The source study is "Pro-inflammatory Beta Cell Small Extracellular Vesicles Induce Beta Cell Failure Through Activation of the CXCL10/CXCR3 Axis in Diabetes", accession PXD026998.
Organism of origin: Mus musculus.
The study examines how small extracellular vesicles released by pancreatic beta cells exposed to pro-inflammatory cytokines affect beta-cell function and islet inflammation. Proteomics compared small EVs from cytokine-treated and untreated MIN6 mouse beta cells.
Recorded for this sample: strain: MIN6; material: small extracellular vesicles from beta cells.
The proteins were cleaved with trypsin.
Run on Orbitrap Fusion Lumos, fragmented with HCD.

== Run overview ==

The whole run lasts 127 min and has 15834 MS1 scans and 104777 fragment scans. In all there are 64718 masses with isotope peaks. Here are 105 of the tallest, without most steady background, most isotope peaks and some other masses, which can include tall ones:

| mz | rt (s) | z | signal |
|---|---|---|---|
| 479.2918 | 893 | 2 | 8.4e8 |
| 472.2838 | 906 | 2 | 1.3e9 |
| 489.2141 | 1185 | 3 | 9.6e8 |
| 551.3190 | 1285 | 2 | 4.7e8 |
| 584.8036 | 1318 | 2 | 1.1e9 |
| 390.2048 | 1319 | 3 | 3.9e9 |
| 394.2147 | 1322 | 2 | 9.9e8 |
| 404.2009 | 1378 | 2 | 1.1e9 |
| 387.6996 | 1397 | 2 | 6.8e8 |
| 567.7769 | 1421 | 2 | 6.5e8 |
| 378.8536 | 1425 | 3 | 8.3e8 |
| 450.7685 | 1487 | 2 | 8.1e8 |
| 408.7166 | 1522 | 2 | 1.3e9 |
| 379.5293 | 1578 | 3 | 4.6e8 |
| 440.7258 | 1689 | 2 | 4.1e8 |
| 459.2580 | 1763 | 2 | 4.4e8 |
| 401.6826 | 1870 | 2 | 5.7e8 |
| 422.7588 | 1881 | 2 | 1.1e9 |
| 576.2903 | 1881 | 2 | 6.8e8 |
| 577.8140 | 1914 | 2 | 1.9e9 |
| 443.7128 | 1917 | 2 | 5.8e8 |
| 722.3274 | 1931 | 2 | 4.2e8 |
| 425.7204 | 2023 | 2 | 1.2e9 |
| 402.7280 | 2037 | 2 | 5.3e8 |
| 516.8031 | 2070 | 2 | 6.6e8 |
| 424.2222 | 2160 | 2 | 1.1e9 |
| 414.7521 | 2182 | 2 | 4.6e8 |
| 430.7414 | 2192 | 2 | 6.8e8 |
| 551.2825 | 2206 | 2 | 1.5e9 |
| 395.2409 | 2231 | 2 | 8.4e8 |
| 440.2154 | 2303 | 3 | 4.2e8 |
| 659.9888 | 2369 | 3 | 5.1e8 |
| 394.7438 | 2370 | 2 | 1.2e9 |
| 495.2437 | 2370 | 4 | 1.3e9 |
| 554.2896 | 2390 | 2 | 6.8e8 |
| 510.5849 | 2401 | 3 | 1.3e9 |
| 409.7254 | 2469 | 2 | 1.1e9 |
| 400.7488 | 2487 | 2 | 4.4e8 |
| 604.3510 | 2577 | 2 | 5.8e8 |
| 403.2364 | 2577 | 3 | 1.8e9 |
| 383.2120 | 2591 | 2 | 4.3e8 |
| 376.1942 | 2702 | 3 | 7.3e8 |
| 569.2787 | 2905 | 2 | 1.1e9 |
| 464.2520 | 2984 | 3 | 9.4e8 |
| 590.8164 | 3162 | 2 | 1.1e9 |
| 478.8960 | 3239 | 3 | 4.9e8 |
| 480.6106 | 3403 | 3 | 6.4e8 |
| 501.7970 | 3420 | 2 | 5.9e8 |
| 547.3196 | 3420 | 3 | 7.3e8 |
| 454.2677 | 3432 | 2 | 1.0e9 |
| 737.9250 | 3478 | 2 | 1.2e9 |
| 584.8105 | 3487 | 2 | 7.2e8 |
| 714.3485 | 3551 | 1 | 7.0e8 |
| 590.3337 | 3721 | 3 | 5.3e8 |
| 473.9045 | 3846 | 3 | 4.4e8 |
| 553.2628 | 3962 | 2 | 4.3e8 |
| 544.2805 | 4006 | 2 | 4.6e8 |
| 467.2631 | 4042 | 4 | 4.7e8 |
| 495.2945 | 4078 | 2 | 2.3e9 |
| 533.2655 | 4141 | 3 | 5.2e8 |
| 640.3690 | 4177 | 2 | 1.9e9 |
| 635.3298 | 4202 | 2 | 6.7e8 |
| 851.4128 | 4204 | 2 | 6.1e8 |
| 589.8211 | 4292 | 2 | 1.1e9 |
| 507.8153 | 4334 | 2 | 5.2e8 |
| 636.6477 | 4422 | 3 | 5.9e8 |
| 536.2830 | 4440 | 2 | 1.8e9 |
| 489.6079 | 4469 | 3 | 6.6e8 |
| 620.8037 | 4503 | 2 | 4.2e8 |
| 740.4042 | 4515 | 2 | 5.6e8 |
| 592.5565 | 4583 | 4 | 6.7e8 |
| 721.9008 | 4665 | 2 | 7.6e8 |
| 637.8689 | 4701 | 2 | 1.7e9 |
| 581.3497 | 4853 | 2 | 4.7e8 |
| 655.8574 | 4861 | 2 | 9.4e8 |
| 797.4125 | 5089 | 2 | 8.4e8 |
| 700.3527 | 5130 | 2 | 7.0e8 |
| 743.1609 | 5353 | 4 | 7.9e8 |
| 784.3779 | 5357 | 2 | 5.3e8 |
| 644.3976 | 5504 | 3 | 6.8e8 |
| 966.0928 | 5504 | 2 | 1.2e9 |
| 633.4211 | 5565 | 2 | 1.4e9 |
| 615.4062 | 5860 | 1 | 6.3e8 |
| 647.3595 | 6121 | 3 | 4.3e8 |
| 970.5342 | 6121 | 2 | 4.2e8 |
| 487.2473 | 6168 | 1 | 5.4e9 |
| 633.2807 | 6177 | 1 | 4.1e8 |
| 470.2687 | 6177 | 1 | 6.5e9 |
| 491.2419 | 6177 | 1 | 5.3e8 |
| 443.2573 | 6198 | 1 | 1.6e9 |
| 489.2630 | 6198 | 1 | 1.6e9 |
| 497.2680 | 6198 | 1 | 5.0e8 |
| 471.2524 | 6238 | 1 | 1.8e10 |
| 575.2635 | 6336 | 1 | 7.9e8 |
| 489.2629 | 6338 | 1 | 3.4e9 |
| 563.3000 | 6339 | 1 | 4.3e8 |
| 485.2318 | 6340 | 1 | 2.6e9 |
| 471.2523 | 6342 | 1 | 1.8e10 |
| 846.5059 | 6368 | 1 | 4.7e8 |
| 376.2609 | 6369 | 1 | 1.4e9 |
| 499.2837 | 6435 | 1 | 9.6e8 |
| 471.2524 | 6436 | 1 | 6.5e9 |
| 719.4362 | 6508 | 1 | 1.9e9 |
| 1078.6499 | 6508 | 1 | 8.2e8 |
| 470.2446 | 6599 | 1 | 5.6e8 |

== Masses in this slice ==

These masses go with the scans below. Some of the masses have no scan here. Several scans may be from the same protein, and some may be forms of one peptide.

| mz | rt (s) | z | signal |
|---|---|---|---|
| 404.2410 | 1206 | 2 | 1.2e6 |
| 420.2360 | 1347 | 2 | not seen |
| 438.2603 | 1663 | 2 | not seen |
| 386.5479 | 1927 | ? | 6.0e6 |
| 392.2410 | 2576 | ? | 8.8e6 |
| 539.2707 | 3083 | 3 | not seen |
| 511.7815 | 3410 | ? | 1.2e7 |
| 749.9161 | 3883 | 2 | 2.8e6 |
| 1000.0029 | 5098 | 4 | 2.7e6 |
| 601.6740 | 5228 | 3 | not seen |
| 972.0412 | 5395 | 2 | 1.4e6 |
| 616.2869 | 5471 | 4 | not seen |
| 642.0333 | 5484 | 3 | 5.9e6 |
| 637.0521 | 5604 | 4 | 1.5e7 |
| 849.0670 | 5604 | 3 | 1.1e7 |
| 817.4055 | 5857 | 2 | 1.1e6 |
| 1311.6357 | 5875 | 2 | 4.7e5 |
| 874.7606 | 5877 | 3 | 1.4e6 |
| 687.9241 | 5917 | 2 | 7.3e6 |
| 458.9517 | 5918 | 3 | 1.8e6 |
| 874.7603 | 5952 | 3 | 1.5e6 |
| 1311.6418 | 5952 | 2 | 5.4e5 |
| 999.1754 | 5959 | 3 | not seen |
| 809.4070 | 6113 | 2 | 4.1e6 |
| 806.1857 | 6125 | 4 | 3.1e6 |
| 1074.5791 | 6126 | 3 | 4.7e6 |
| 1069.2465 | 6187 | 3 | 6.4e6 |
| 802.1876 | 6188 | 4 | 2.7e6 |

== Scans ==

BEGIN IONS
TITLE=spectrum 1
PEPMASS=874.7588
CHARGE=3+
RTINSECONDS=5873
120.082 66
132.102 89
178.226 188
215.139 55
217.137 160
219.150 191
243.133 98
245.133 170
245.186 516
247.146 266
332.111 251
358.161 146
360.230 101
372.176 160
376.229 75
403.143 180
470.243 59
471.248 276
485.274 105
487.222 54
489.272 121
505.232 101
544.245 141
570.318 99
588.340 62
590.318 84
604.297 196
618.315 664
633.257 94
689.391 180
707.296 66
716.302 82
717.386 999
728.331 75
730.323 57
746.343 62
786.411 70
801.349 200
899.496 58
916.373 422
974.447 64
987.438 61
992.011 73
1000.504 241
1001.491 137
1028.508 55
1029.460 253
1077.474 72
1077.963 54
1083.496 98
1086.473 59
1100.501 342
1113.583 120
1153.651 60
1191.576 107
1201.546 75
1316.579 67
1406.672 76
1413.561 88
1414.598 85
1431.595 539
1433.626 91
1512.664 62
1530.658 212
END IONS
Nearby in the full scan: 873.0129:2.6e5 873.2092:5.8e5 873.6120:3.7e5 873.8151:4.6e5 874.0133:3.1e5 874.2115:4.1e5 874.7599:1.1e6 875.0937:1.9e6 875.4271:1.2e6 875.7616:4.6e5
Possible identities:
1. FVIEEVPGELM[+15.9949]QEDLATDDVMLL [0.95]
Fragment annotation: 120.08 = immonium F, 132.10 = y1, 219.15 = a2, 245.19 = y2, 247.15 = b2, 332.11 = internal TDD, 358.16 = internal EEV, 360.23 = b3, 372.18 = internal IEE, 376.23 = y3, 471.25 = internal VIEE, 489.27 = b4, 544.25 = internal PGELM[+15.9949], 590.32 = y5, 618.32 = b5, 689.39 = a6, 717.39 = b6, 1000.50 = b9, 1113.58 = b10

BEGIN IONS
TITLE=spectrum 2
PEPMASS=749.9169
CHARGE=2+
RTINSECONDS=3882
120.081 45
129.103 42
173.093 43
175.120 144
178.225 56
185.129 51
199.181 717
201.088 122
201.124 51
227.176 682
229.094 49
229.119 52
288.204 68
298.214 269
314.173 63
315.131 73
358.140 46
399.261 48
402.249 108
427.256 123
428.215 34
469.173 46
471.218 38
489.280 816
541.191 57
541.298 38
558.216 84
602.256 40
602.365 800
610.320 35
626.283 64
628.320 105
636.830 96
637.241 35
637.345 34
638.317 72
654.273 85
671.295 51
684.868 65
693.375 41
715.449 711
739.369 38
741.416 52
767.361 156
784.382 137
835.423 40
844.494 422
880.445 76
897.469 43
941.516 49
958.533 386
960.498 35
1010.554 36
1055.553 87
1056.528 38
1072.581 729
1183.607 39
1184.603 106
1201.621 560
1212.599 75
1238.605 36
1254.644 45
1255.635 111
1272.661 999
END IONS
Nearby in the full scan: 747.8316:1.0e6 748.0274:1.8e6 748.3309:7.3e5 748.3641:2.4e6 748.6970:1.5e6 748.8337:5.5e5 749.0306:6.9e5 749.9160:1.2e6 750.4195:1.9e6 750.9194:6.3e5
Possible identities:
1. LLAENNEIISNIR [0.99]
Fragment annotation: 173.09 = internal AE-CO, 175.12 = y1, 185.13 = internal LA, 199.18 = a2, 201.09 = internal AE, 201.12 = internal IS, 227.18 = b2, 229.09 = internal NN, 288.20 = y2, 298.21 = b3, 314.17 = internal LAE, 315.13 = internal AEN, 358.14 = internal ENN, 399.26 = a4, 402.25 = y3, 427.26 = b4, 428.22 = internal LAEN, 471.22 = internal NNEI, 489.28 = y4, 541.30 = b5, 602.37 = y5, 628.32 = y11-NH3^2, 636.83 = y11^2, 638.32 = b6-NH3, 684.87 = y12-NH3^2, 693.38 = y12^2, 715.45 = y6, 767.36 = b7-NH3, 784.38 = b7, 844.49 = y7, 880.45 = b8-NH3, 897.47 = b8, 941.52 = y8-NH3, 958.53 = y8, 1010.55 = b9, 1055.55 = y9-NH3, 1072.58 = y9, 1183.61 = y10-H2O, 1184.60 = y10-NH3, 1201.62 = y10, 1254.64 = y11-H2O, 1255.64 = y11-NH3, 1272.66 = y11

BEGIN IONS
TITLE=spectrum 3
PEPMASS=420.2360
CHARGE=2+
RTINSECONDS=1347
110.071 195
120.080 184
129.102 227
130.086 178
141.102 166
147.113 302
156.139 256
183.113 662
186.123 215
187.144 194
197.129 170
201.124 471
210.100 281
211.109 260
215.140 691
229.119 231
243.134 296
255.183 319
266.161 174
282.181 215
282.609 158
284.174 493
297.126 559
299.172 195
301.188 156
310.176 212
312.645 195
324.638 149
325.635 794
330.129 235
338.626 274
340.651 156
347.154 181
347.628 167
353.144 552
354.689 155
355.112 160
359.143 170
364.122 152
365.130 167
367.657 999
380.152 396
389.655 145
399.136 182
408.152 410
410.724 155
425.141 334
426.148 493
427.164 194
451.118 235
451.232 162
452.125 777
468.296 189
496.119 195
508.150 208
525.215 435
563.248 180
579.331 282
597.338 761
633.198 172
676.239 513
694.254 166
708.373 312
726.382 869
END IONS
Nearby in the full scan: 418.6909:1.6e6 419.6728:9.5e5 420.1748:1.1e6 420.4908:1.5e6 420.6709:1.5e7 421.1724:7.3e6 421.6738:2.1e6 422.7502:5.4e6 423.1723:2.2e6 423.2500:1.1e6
Possible identities:
1. LEEALHK [0.99]
Fragment annotation: 110.07 = immonium H, 129.10 = y1-H2O, 130.09 = y1-NH3, 147.11 = y1, 215.14 = a2, 243.13 = b2, 266.16 = y2-H2O, 284.17 = y2, 299.17 = y5^2, 330.13 = internal EEA, 354.69 = y6-H2O^2, 451.23 = internal EALH, 468.30 = y4, 579.33 = y5-H2O, 597.34 = y5, 708.37 = y6-H2O, 726.38 = y6

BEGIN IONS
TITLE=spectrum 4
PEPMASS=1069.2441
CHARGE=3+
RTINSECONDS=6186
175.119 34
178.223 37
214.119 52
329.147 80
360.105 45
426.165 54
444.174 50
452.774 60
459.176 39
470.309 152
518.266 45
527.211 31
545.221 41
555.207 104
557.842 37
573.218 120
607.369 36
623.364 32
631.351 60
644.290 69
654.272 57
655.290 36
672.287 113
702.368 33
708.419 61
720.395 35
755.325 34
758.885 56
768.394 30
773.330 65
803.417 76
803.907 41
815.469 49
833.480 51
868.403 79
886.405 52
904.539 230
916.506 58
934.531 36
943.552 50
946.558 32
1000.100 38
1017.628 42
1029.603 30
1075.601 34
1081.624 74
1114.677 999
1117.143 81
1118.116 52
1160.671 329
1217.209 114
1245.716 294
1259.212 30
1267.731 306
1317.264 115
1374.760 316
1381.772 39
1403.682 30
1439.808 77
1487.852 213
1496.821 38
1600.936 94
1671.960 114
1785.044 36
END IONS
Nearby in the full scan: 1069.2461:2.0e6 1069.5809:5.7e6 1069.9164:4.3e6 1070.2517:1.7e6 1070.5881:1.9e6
Possible identities:
1. GGVDDEVTLSAYITIALLEMPLPVTHPVVR [0.99]
Fragment annotation: 175.12 = y1, 214.12 = b3, 329.15 = b4, 360.11 = internal DDE, 426.17 = b5-H2O, 444.17 = b5, 452.77 = y8^2, 459.18 = internal VDDE, 470.31 = y4, 545.22 = a6, 555.21 = b6-H2O, 557.84 = y10^2, 573.22 = b6, 607.37 = y5, 623.36 = y11^2, 644.29 = a7, 654.27 = b7-H2O, 672.29 = b7, 708.42 = y6, 755.33 = b8-H2O, 773.33 = b8, 868.40 = b9-H2O, 904.54 = y8, 943.55 = y17^2, 1000.10 = y18^2, 1017.63 = y9, 1081.62 = y19^2, 1114.68 = y10, 1117.14 = y20^2, 1160.67 = y21^2, 1217.21 = y22^2, 1245.72 = y11, 1259.21 = y23-NH3^2, 1267.73 = y23^2, 1317.26 = y24^2, 1374.76 = y12, 1381.77 = y25^2, 1403.68 = b14-H2O, 1487.85 = y13, 1496.82 = y27^2, 1600.94 = y14, 1671.96 = y15, 1785.04 = y16

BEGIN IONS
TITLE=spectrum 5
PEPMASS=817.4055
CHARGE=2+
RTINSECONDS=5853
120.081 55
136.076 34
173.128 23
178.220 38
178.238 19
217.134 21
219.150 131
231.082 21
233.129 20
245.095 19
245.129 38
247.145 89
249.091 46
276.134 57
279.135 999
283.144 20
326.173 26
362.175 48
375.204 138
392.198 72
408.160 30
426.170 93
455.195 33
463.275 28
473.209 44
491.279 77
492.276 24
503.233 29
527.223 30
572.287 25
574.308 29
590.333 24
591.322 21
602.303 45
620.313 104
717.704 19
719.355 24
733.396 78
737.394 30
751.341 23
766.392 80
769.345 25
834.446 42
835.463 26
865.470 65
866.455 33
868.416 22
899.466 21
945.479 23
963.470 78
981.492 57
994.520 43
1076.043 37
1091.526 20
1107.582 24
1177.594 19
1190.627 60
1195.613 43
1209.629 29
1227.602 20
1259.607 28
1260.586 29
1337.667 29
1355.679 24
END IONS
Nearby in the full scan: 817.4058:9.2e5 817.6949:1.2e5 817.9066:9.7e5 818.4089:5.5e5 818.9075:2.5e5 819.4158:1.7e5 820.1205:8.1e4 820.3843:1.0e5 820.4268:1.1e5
Possible identities:
1. VFQPFFVELTM[+15.9949]PY [0.99]
Fragment annotation: 120.08 = immonium F, 136.08 = immonium Y, 217.13 = internal PF-CO, 219.15 = a2, 231.08 = internal TM[+15.9949]-H2O, 245.10 = internal M[+15.9949]P, 245.13 = internal PF, 247.15 = b2, 249.09 = internal TM[+15.9949], 276.13 = internal FQ, 279.14 = y2, 362.18 = y3-CH4SO, 375.20 = b3, 392.20 = internal PFF, 408.16 = y3-H2O, 426.17 = y3, 527.22 = y4, 602.30 = b5-NH3, 620.31 = internal PFFVE, 733.40 = internal PFFVEL, 751.34 = y6-H2O, 766.39 = b6, 769.35 = y6, 865.47 = b7, 868.42 = y7, 1107.58 = b9, 1190.63 = b10-H2O, 1195.61 = y10-CH4SO, 1259.61 = y10, 1337.67 = b11-H2O, 1355.68 = b11

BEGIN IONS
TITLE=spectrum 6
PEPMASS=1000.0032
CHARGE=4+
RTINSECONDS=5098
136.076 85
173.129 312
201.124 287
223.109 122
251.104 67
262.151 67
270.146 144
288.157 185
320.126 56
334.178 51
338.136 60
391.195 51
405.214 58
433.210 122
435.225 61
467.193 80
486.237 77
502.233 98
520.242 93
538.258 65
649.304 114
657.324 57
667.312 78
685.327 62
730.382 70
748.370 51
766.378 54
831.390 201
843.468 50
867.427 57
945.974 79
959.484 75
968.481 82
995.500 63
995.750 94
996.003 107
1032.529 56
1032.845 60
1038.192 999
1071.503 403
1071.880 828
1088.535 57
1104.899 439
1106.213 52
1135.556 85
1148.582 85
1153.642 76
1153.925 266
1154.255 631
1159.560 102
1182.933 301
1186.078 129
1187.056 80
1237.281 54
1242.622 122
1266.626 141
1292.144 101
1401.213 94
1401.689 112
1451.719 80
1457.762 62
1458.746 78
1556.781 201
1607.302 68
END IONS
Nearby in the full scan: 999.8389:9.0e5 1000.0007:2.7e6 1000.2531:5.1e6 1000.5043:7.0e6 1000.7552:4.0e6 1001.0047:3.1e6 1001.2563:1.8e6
Possible identities:
1. SLSYSFVTPLTSMVITKPEGQEQSQVAEKPVEDESR [0.99]
Fragment annotation: 136.08 = immonium Y, 173.13 = a2, 201.12 = b2, 223.11 = internal SY-CO, 251.10 = internal SY, 262.15 = y2, 270.15 = b3-H2O, 288.16 = b3, 320.13 = internal SYS-H2O, 334.18 = internal SFV, 338.14 = internal SYS, 391.20 = y3, 433.21 = b4-H2O, 435.23 = internal SFVT, 520.24 = b5-H2O, 538.26 = b5, 657.32 = a6, 667.31 = b6-H2O, 685.33 = b6, 766.38 = b7-H2O, 831.39 = y7, 867.43 = b8-H2O, 959.48 = y8, 995.50 = precursor-H2O^4, 995.75 = precursor-NH3^4, 996.00 = precursor-NH3^4 M+1, 1032.53 = b19-H2O^2, 1038.19 = y28^3, 1071.50 = y19^2, 1071.88 = y29^3, 1088.54 = y9, 1104.90 = y30^3, 1135.56 = y20^2, 1153.93 = y31^3, 1154.26 = y31^3 M+1, 1159.56 = y10, 1182.93 = y32^3, 1186.08 = y21^2, 1237.28 = y33^3, 1242.62 = y22^2, 1292.14 = y23^2, 1401.21 = y25^2, 1451.72 = y26^2, 1556.78 = y28^2, 1607.30 = y29^2

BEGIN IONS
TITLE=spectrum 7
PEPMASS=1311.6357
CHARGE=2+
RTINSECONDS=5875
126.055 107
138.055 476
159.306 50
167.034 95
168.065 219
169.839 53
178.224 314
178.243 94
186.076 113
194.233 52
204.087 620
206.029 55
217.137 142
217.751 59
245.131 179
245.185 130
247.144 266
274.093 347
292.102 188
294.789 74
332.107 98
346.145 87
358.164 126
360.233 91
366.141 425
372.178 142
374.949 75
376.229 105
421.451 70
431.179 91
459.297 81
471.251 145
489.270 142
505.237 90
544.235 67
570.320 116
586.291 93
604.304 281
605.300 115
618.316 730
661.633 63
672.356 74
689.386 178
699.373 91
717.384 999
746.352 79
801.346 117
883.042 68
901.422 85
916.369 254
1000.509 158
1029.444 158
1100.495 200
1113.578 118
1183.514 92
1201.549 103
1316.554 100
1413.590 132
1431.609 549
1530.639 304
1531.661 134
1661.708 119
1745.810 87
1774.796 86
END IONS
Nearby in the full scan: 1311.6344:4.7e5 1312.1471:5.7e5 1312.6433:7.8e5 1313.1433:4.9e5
Same neutral mass as scan 1, at another charge and at about the same time. Recurring here: that scan's b3, b4, b5, b6, b9, b10, y2 and y3.
Possible identities:
1. FVIEEVPGELM[+15.9949]QEDLATDDVMLL [0.85]
Fragment annotation: 245.19 = y2, 247.14 = b2, 332.11 = internal TDD, 346.15 = internal DVM, 358.16 = internal EEV, 360.23 = b3, 372.18 = internal IEE, 376.23 = y3, 431.18 = internal TDDV, 471.25 = b4-H2O, 489.27 = b4, 618.32 = b5, 689.39 = a6, 699.37 = b6-H2O, 717.38 = b6, 1000.51 = b9, 1113.58 = b10, 1745.81 = b15

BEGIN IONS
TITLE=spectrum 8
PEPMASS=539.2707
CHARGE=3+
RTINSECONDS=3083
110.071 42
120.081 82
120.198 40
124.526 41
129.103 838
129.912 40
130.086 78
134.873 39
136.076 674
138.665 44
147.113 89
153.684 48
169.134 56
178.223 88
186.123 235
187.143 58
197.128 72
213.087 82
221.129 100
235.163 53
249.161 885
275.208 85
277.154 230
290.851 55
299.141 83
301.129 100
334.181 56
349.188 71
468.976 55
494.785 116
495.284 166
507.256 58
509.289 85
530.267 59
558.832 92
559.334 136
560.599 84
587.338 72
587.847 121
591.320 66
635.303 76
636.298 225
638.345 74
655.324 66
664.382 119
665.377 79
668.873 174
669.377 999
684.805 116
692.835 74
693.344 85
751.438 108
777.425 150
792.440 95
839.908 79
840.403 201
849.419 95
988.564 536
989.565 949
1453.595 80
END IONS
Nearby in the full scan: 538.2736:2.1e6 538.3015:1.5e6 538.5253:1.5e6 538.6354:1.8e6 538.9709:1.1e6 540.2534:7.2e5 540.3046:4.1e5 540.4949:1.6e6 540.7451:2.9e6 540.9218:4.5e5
Possible identities: unassigned

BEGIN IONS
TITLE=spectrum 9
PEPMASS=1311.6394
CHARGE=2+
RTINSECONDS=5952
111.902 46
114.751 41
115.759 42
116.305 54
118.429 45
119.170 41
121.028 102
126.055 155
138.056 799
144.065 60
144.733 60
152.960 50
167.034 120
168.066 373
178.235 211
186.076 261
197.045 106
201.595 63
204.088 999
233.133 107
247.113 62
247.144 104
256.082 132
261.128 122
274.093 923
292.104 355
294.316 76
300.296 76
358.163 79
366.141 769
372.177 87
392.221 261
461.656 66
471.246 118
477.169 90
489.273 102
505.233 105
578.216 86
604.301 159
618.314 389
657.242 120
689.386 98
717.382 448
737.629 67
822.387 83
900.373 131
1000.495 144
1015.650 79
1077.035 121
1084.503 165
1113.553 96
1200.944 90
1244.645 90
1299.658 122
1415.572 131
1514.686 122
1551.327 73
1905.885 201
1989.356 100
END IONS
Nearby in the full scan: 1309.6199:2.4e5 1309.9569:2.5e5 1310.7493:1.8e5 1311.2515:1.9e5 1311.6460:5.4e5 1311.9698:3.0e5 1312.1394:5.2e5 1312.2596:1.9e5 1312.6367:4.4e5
The same precursor as scan 7. A modification may sit on another residue here, which would move the fragments between the two sites. Shared peaks include that scan's b2, b4, b5, b6 and b9.
Possible identities:
1. FVIEEVPGELMQEDLATDDVM[+15.9949]LL [0.90]
Fragment annotation: 247.14 = b2, 392.22 = y3, 489.27 = b4, 618.31 = b5, 689.39 = a6, 717.38 = b6, 822.39 = y7, 1000.50 = b9, 1905.89 = y17

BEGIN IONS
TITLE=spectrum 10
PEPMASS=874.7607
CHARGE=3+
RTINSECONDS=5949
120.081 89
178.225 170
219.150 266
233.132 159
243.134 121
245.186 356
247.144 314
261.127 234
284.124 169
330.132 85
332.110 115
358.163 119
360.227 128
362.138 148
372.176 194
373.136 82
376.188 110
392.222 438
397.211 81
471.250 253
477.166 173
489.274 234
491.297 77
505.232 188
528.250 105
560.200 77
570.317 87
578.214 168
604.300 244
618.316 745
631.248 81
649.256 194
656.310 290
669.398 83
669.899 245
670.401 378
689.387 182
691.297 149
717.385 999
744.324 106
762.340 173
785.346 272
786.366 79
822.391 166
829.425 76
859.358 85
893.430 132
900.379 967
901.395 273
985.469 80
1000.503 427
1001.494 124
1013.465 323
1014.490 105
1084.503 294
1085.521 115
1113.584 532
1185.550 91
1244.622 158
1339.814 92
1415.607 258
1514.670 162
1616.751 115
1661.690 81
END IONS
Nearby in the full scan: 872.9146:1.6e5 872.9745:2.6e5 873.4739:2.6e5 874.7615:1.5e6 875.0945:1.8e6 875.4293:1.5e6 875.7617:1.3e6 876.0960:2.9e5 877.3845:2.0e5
Same neutral mass as scan 7, in a different charge state. A modification may sit on another residue here, which would move the fragments between the two sites. The peaks in common include that scan's b2, b3, b4, b5, b6, b9, b10 and y2.
Possible identities:
1. FVIEEVPGELMQEDLATDDVM[+15.9949]LL [0.99]
Fragment annotation: 120.08 = immonium F, 219.15 = a2, 245.19 = y2, 247.14 = b2, 284.12 = internal PGE, 330.13 = internal DDV, 332.11 = internal TDD, 358.16 = internal EEV, 360.23 = b3, 362.14 = internal DVM[+15.9949], 372.18 = internal IEE, 373.14 = internal QED, 392.22 = y3, 397.21 = internal PGEL, 477.17 = internal DDVM[+15.9949], 489.27 = b4, 491.30 = y4, 528.25 = internal PGELM, 618.32 = b5, 656.31 = internal PGELMQ, 689.39 = a6, 717.39 = b6, 822.39 = y7, 893.43 = y8, 1000.50 = b9, 1113.58 = b10, 1244.62 = b11, 1616.75 = b14

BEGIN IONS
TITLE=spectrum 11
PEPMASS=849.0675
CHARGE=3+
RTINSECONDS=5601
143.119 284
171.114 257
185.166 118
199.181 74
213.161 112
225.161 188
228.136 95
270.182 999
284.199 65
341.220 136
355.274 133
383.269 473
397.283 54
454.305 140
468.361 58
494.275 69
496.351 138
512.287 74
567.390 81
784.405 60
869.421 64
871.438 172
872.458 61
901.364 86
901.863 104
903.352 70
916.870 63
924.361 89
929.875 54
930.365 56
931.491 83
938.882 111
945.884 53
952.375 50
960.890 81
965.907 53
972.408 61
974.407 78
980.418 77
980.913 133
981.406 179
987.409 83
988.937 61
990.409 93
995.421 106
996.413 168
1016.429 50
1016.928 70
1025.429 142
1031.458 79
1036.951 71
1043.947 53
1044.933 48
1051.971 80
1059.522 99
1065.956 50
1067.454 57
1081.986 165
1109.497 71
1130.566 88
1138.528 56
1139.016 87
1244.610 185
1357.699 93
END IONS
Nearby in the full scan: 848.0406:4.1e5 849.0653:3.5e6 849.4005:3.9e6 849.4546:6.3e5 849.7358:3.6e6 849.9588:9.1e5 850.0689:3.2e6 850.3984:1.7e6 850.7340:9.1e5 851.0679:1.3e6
Possible identities: no reliable match

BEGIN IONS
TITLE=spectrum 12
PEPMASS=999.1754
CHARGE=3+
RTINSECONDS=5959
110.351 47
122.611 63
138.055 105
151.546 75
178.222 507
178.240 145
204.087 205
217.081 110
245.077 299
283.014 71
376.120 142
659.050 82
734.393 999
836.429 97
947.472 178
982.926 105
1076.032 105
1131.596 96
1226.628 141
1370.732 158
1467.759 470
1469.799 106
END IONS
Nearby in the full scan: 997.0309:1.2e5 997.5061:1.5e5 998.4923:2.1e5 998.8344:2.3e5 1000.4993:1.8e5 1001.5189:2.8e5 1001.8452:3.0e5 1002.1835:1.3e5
Possible identities:
1. DEMVGANFFLTLSTPPAAALDLQEVESK isolated at M+2 [0.60]
Fragment annotation: 217.08 = a2, 245.08 = b2, 376.12 = b3, 734.39 = y14^2, 947.47 = y8, 1131.60 = y10, 1370.73 = y13, 1467.76 = y14

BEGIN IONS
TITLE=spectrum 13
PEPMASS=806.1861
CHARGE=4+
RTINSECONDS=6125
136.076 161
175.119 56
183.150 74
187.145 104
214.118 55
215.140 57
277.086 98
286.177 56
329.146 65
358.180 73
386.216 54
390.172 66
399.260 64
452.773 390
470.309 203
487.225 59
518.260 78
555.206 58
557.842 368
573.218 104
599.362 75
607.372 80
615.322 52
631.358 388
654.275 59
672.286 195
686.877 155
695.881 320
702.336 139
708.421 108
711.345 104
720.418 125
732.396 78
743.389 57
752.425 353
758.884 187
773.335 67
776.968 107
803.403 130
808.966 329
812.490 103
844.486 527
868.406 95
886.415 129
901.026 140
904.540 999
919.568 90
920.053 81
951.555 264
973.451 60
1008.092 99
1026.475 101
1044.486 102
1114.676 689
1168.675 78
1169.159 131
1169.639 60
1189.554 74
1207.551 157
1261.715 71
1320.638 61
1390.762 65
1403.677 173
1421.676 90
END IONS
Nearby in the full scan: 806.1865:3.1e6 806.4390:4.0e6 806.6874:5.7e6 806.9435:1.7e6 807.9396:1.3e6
Relative to scan 4, this peptide measures about 16.00 Da heavier. The peaks in common include scan 4's y1, y4, y5, y6, y8, y8^2, y10 and y10^2. Moved by the same mass, divided by the ion's charge: scan 4's y11 to 1261.72, y11^2 to 631.36, y12 to 1390.76, y17^2 to 951.56, y18^2 to 1008.09.
Possible identities:
1. GGVDDEVTLSAYITIALLEM[+15.9949]PLPVTHPVVR [0.99]
Fragment annotation: 136.08 = immonium Y, 175.12 = y1, 187.15 = internal TL-CO, 214.12 = b3, 215.14 = internal TL, 277.09 = internal EM[+15.9949], 286.18 = internal TIA, 329.15 = b4, 358.18 = internal M[+15.9949]PL, 390.17 = internal LEM[+15.9949], 399.26 = internal ITIA, 452.77 = y8^2, 470.31 = y4, 487.23 = internal LEM[+15.9949]P, 555.21 = b6-H2O, 557.84 = y10^2, 573.22 = b6, 599.36 = y11-CH4SO^2, 607.37 = y5, 631.36 = y11^2, 654.28 = b7-H2O, 672.29 = b7, 686.88 = y12-H2O^2, 695.88 = y12^2, 708.42 = y6, 752.43 = y13^2, 773.34 = b8, 776.97 = y14-CH4SO^2, 808.97 = y14^2, 812.49 = y15-CH4SO^2, 844.49 = y15^2, 868.41 = b9-H2O, 886.42 = b9, 901.03 = y16^2, 904.54 = y8, 951.56 = y17^2, 973.45 = b10, 1008.09 = y18^2, 1026.48 = b11-H2O, 1044.49 = b11, 1114.68 = y10, 1189.55 = b12-H2O, 1207.55 = b12, 1261.72 = y11, 1320.64 = b13, 1390.76 = y12, 1403.68 = b14-H2O, 1421.68 = b14

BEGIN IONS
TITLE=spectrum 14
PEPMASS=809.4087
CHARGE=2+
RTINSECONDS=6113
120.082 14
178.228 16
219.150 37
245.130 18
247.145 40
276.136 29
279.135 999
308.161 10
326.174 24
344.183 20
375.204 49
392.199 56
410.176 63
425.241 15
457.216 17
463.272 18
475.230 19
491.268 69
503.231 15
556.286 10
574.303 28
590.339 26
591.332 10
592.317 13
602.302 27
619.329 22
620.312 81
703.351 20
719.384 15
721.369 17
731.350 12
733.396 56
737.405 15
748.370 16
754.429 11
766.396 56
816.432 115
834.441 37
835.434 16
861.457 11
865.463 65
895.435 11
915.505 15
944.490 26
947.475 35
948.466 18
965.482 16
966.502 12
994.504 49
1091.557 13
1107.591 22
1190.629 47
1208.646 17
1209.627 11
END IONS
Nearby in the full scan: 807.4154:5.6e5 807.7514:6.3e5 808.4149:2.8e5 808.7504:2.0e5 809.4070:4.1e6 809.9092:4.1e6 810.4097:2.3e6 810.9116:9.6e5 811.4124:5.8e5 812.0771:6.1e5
Compared with scan 5, the neutral mass is about 15.99 Da lighter. Shared peaks include scan 5's b2, b3, b6, b7, b9 and y2. Shifted by that mass: scan 5's y3 to 410.18.
Possible identities:
1. VFQPFFVELTMPY [0.99]
Fragment annotation: 120.08 = immonium F, 219.15 = a2, 245.13 = internal PF, 247.15 = b2, 276.14 = internal FQ, 279.14 = y2, 326.17 = internal ELT-H2O, 344.18 = internal ELT, 375.20 = b3, 392.20 = internal PFF, 410.18 = y3, 491.27 = internal PFFV, 591.33 = a5, 602.30 = b5-NH3, 619.33 = b5, 620.31 = internal PFFVE, 733.40 = internal PFFVEL, 766.40 = b6, 865.46 = b7, 994.50 = b8, 1107.59 = b9, 1190.63 = b10-H2O, 1208.65 = b10

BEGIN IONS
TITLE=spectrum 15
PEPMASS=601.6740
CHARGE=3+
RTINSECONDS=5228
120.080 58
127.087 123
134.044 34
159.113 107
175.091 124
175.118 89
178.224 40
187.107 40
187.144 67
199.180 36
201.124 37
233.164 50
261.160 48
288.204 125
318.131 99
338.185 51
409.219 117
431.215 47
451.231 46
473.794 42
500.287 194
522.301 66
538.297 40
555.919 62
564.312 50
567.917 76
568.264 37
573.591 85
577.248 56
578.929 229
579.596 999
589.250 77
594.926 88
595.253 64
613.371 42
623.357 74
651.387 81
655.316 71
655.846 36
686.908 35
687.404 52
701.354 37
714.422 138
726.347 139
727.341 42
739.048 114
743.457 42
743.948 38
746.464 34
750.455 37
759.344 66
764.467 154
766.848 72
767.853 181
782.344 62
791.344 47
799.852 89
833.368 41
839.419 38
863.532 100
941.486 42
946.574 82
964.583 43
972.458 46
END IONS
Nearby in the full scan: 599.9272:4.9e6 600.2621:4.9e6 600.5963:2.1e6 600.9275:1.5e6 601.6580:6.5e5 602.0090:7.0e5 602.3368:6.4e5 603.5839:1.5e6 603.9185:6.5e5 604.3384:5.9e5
Possible identities:
1. LLSHSLLVTLASHLPSD [0.99]
Fragment annotation: 134.04 = y1, 199.18 = a2, 318.13 = y3, 338.19 = internal LSH, 409.22 = internal LASH, 431.22 = y4, 473.79 = b9-H2O^2, 538.30 = b5, 568.26 = y5, 651.39 = b6, 655.32 = y6, 686.91 = b13^2, 687.40 = b13^2 M+1, 726.35 = y7, 743.46 = b14^2, 746.46 = b7-H2O, 764.47 = b7, 839.42 = y8, 863.53 = b8, 946.57 = b9-H2O, 964.58 = b9

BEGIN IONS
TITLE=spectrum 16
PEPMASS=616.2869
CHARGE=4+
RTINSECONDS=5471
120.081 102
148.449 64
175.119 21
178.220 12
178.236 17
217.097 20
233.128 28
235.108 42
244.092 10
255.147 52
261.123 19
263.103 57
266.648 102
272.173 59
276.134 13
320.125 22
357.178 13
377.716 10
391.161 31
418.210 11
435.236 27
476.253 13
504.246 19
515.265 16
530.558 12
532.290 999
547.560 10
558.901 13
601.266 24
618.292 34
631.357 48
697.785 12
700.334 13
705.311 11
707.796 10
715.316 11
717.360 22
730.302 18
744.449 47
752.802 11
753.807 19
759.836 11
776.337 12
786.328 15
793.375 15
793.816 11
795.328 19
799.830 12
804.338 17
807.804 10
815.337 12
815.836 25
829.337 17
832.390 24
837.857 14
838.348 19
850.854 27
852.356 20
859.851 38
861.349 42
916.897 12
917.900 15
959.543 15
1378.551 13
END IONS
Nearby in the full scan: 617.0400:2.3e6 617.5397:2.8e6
Possible identities:
1. SRC[+57.0215]SSIGVQDSEFPDHQPYPR [0.60]
Fragment annotation: 120.08 = immonium F, 175.12 = y1, 233.13 = internal PY-CO, 244.09 = internal QD, 255.15 = y2-NH3, 261.12 = internal PY, 266.65 = y4^2, 272.17 = y2, 418.21 = y3-NH3, 435.24 = y3, 515.27 = y4-NH3, 532.29 = y4

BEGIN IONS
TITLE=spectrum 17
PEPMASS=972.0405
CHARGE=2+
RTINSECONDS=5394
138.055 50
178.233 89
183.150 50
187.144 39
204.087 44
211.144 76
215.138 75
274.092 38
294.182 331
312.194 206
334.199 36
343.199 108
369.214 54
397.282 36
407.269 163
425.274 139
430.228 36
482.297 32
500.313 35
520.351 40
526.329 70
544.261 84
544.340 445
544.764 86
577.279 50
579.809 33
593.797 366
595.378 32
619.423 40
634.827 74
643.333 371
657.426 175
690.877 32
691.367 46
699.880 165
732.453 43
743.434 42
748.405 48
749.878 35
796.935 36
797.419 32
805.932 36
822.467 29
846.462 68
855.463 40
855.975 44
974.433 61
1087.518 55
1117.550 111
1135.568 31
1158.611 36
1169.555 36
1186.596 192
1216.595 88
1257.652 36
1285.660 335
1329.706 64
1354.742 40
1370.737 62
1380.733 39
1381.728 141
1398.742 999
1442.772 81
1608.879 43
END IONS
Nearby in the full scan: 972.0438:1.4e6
Possible identities: unknown

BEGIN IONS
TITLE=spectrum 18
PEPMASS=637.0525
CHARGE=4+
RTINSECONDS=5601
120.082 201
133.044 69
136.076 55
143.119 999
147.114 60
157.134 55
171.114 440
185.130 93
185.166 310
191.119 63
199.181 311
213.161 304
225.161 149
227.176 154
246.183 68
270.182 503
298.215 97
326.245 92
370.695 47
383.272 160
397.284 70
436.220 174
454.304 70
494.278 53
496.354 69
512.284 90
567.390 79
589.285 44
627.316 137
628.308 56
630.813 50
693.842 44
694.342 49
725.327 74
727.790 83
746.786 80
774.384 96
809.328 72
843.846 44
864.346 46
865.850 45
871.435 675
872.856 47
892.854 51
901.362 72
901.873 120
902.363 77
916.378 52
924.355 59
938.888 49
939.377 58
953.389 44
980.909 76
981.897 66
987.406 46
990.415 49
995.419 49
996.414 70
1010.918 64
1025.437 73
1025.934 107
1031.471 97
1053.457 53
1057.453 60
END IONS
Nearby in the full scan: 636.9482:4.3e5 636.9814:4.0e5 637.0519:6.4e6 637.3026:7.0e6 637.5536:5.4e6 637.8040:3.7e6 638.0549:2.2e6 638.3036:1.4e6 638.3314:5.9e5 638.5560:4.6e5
Possible identities: no peptide assigned

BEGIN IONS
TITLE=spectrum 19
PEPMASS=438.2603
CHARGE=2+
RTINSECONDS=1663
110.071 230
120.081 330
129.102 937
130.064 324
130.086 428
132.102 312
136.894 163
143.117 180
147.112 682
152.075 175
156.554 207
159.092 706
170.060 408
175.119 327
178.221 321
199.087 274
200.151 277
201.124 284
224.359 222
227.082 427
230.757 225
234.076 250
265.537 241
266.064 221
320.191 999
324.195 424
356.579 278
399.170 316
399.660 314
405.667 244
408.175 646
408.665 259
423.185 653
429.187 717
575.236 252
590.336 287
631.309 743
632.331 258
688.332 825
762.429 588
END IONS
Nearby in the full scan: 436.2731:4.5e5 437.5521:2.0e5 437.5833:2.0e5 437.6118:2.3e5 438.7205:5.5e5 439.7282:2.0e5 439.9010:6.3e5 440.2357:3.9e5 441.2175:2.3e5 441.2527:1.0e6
Possible identities: unidentified

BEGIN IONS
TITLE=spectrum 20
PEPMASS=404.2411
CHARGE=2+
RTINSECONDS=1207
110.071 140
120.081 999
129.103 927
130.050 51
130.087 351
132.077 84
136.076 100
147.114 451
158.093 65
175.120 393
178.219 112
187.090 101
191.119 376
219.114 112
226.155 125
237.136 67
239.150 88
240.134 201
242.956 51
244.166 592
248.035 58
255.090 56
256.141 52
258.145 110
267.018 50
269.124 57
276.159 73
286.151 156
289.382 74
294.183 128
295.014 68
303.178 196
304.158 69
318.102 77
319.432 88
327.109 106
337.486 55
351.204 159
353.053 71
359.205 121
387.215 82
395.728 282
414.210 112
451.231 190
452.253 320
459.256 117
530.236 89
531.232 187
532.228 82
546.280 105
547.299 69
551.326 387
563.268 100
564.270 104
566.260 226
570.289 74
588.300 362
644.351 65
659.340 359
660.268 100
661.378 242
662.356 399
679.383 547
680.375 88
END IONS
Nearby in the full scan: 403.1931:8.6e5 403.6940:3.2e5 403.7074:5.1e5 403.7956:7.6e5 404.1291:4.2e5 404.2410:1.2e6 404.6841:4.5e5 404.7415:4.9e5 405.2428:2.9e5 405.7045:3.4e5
Possible identities:
1. KQVTGFK [0.99]
Fragment annotation: 120.08 = immonium F, 129.10 = y1-H2O, 130.09 = y1-NH3, 147.11 = y1, 239.15 = b2-H2O, 240.13 = b2-NH3, 258.15 = internal VTG, 294.18 = y2, 351.20 = y3, 395.73 = precursor-NH3^2, 452.25 = y4, 551.33 = y5, 644.35 = b6-NH3, 661.38 = b6, 662.36 = y6-NH3, 679.38 = y6

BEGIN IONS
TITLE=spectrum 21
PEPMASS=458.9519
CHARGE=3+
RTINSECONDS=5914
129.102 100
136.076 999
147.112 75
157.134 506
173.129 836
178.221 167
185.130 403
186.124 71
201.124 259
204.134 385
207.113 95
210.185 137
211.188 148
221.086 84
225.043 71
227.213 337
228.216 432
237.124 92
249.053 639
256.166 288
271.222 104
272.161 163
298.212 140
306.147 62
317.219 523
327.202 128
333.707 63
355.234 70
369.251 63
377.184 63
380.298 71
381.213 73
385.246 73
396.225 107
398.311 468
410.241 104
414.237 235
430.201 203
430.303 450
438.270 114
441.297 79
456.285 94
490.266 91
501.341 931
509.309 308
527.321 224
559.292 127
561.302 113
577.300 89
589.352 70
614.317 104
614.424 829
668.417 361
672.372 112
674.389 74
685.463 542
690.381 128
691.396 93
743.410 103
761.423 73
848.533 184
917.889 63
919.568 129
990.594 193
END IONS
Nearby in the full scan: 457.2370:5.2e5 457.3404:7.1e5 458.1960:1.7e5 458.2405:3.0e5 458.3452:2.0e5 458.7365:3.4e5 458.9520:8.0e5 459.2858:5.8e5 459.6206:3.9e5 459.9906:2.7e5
Possible identities:
1. TVAIAAYALALLGK [0.99]
Fragment annotation: 129.10 = y1-H2O, 136.08 = immonium Y, 147.11 = y1, 157.13 = internal AI-CO, 173.13 = a2, 185.13 = internal AI, 186.12 = y2-H2O, 201.12 = b2, 204.13 = y2, 256.17 = internal AIA, 272.16 = b3, 298.21 = internal LAL, 306.15 = internal AAY, 317.22 = y3, 327.20 = internal AIAA, 355.23 = internal VAIA, 369.25 = internal ALAL, 377.18 = internal AAYA, 385.25 = b4, 430.30 = y4, 438.27 = b5-H2O, 456.29 = b5, 501.34 = y5, 509.31 = b6-H2O, 527.32 = b6, 614.42 = y6, 672.37 = b7-H2O, 685.46 = y7, 690.38 = b7, 743.41 = b8-H2O, 761.42 = b8, 848.53 = y8, 919.57 = y9, 990.59 = y10

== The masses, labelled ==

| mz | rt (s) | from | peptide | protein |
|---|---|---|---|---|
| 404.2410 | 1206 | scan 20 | KQVTGFK | Snx18 |
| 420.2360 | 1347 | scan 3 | LEEALHK | Snx18 |
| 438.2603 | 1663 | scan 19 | unassigned | - |
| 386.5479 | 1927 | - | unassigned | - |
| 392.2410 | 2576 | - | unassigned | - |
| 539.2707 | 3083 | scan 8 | unassigned | - |
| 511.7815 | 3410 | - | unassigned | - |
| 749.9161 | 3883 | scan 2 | LLAENNEIISNIR | - |
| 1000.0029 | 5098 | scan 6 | SLSYSFVTPLTSMVITKPEGQEQSQVAEKPVEDESR | - |
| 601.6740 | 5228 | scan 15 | LLSHSLLVTLASHLPSD | - |
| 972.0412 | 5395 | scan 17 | unassigned | - |
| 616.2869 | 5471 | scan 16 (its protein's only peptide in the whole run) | SRC[+57.0215]SSIGVQDSEFPDHQPYPR (uncertain) | Dlgap2, if the peptide is right (rests on one peptide) |
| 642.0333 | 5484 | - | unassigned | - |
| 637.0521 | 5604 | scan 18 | unassigned | - |
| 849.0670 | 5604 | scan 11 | unassigned | - |
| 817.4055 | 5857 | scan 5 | VFQPFFVELTM[+15.9949]PY | - |
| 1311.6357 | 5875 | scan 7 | FVIEEVPGELM[+15.9949]QEDLATDDVMLL | - |
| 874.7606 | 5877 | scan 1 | FVIEEVPGELM[+15.9949]QEDLATDDVMLL | - |
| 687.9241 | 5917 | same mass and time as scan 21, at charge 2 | TVAIAAYALALLGK | - |
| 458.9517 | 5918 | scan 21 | TVAIAAYALALLGK | - |
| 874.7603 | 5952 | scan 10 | FVIEEVPGELMQEDLATDDVM[+15.9949]LL | - |
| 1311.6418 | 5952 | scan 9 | FVIEEVPGELMQEDLATDDVM[+15.9949]LL | - |
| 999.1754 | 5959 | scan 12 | DEMVGANFFLTLSTPPAAALDLQEVESK isolated at M+2 (uncertain) | Snx18, if the peptide is right |
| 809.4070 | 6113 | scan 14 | VFQPFFVELTMPY | - |
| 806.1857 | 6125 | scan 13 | GGVDDEVTLSAYITIALLEM[+15.9949]PLPVTHPVVR | - |
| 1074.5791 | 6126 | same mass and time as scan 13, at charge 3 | GGVDDEVTLSAYITIALLEM[+15.9949]PLPVTHPVVR | - |
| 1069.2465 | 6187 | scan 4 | GGVDDEVTLSAYITIALLEMPLPVTHPVVR | - |
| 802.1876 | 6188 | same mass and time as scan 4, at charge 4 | GGVDDEVTLSAYITIALLEMPLPVTHPVVR | - |

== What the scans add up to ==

- Scans 3 and 20: 2 peptides of Sorting nexin-18 (Snx18, Q91ZR2). These scans cover residues 445-451 and 604-610 of its 614 residues. Scan 12 may belong here too.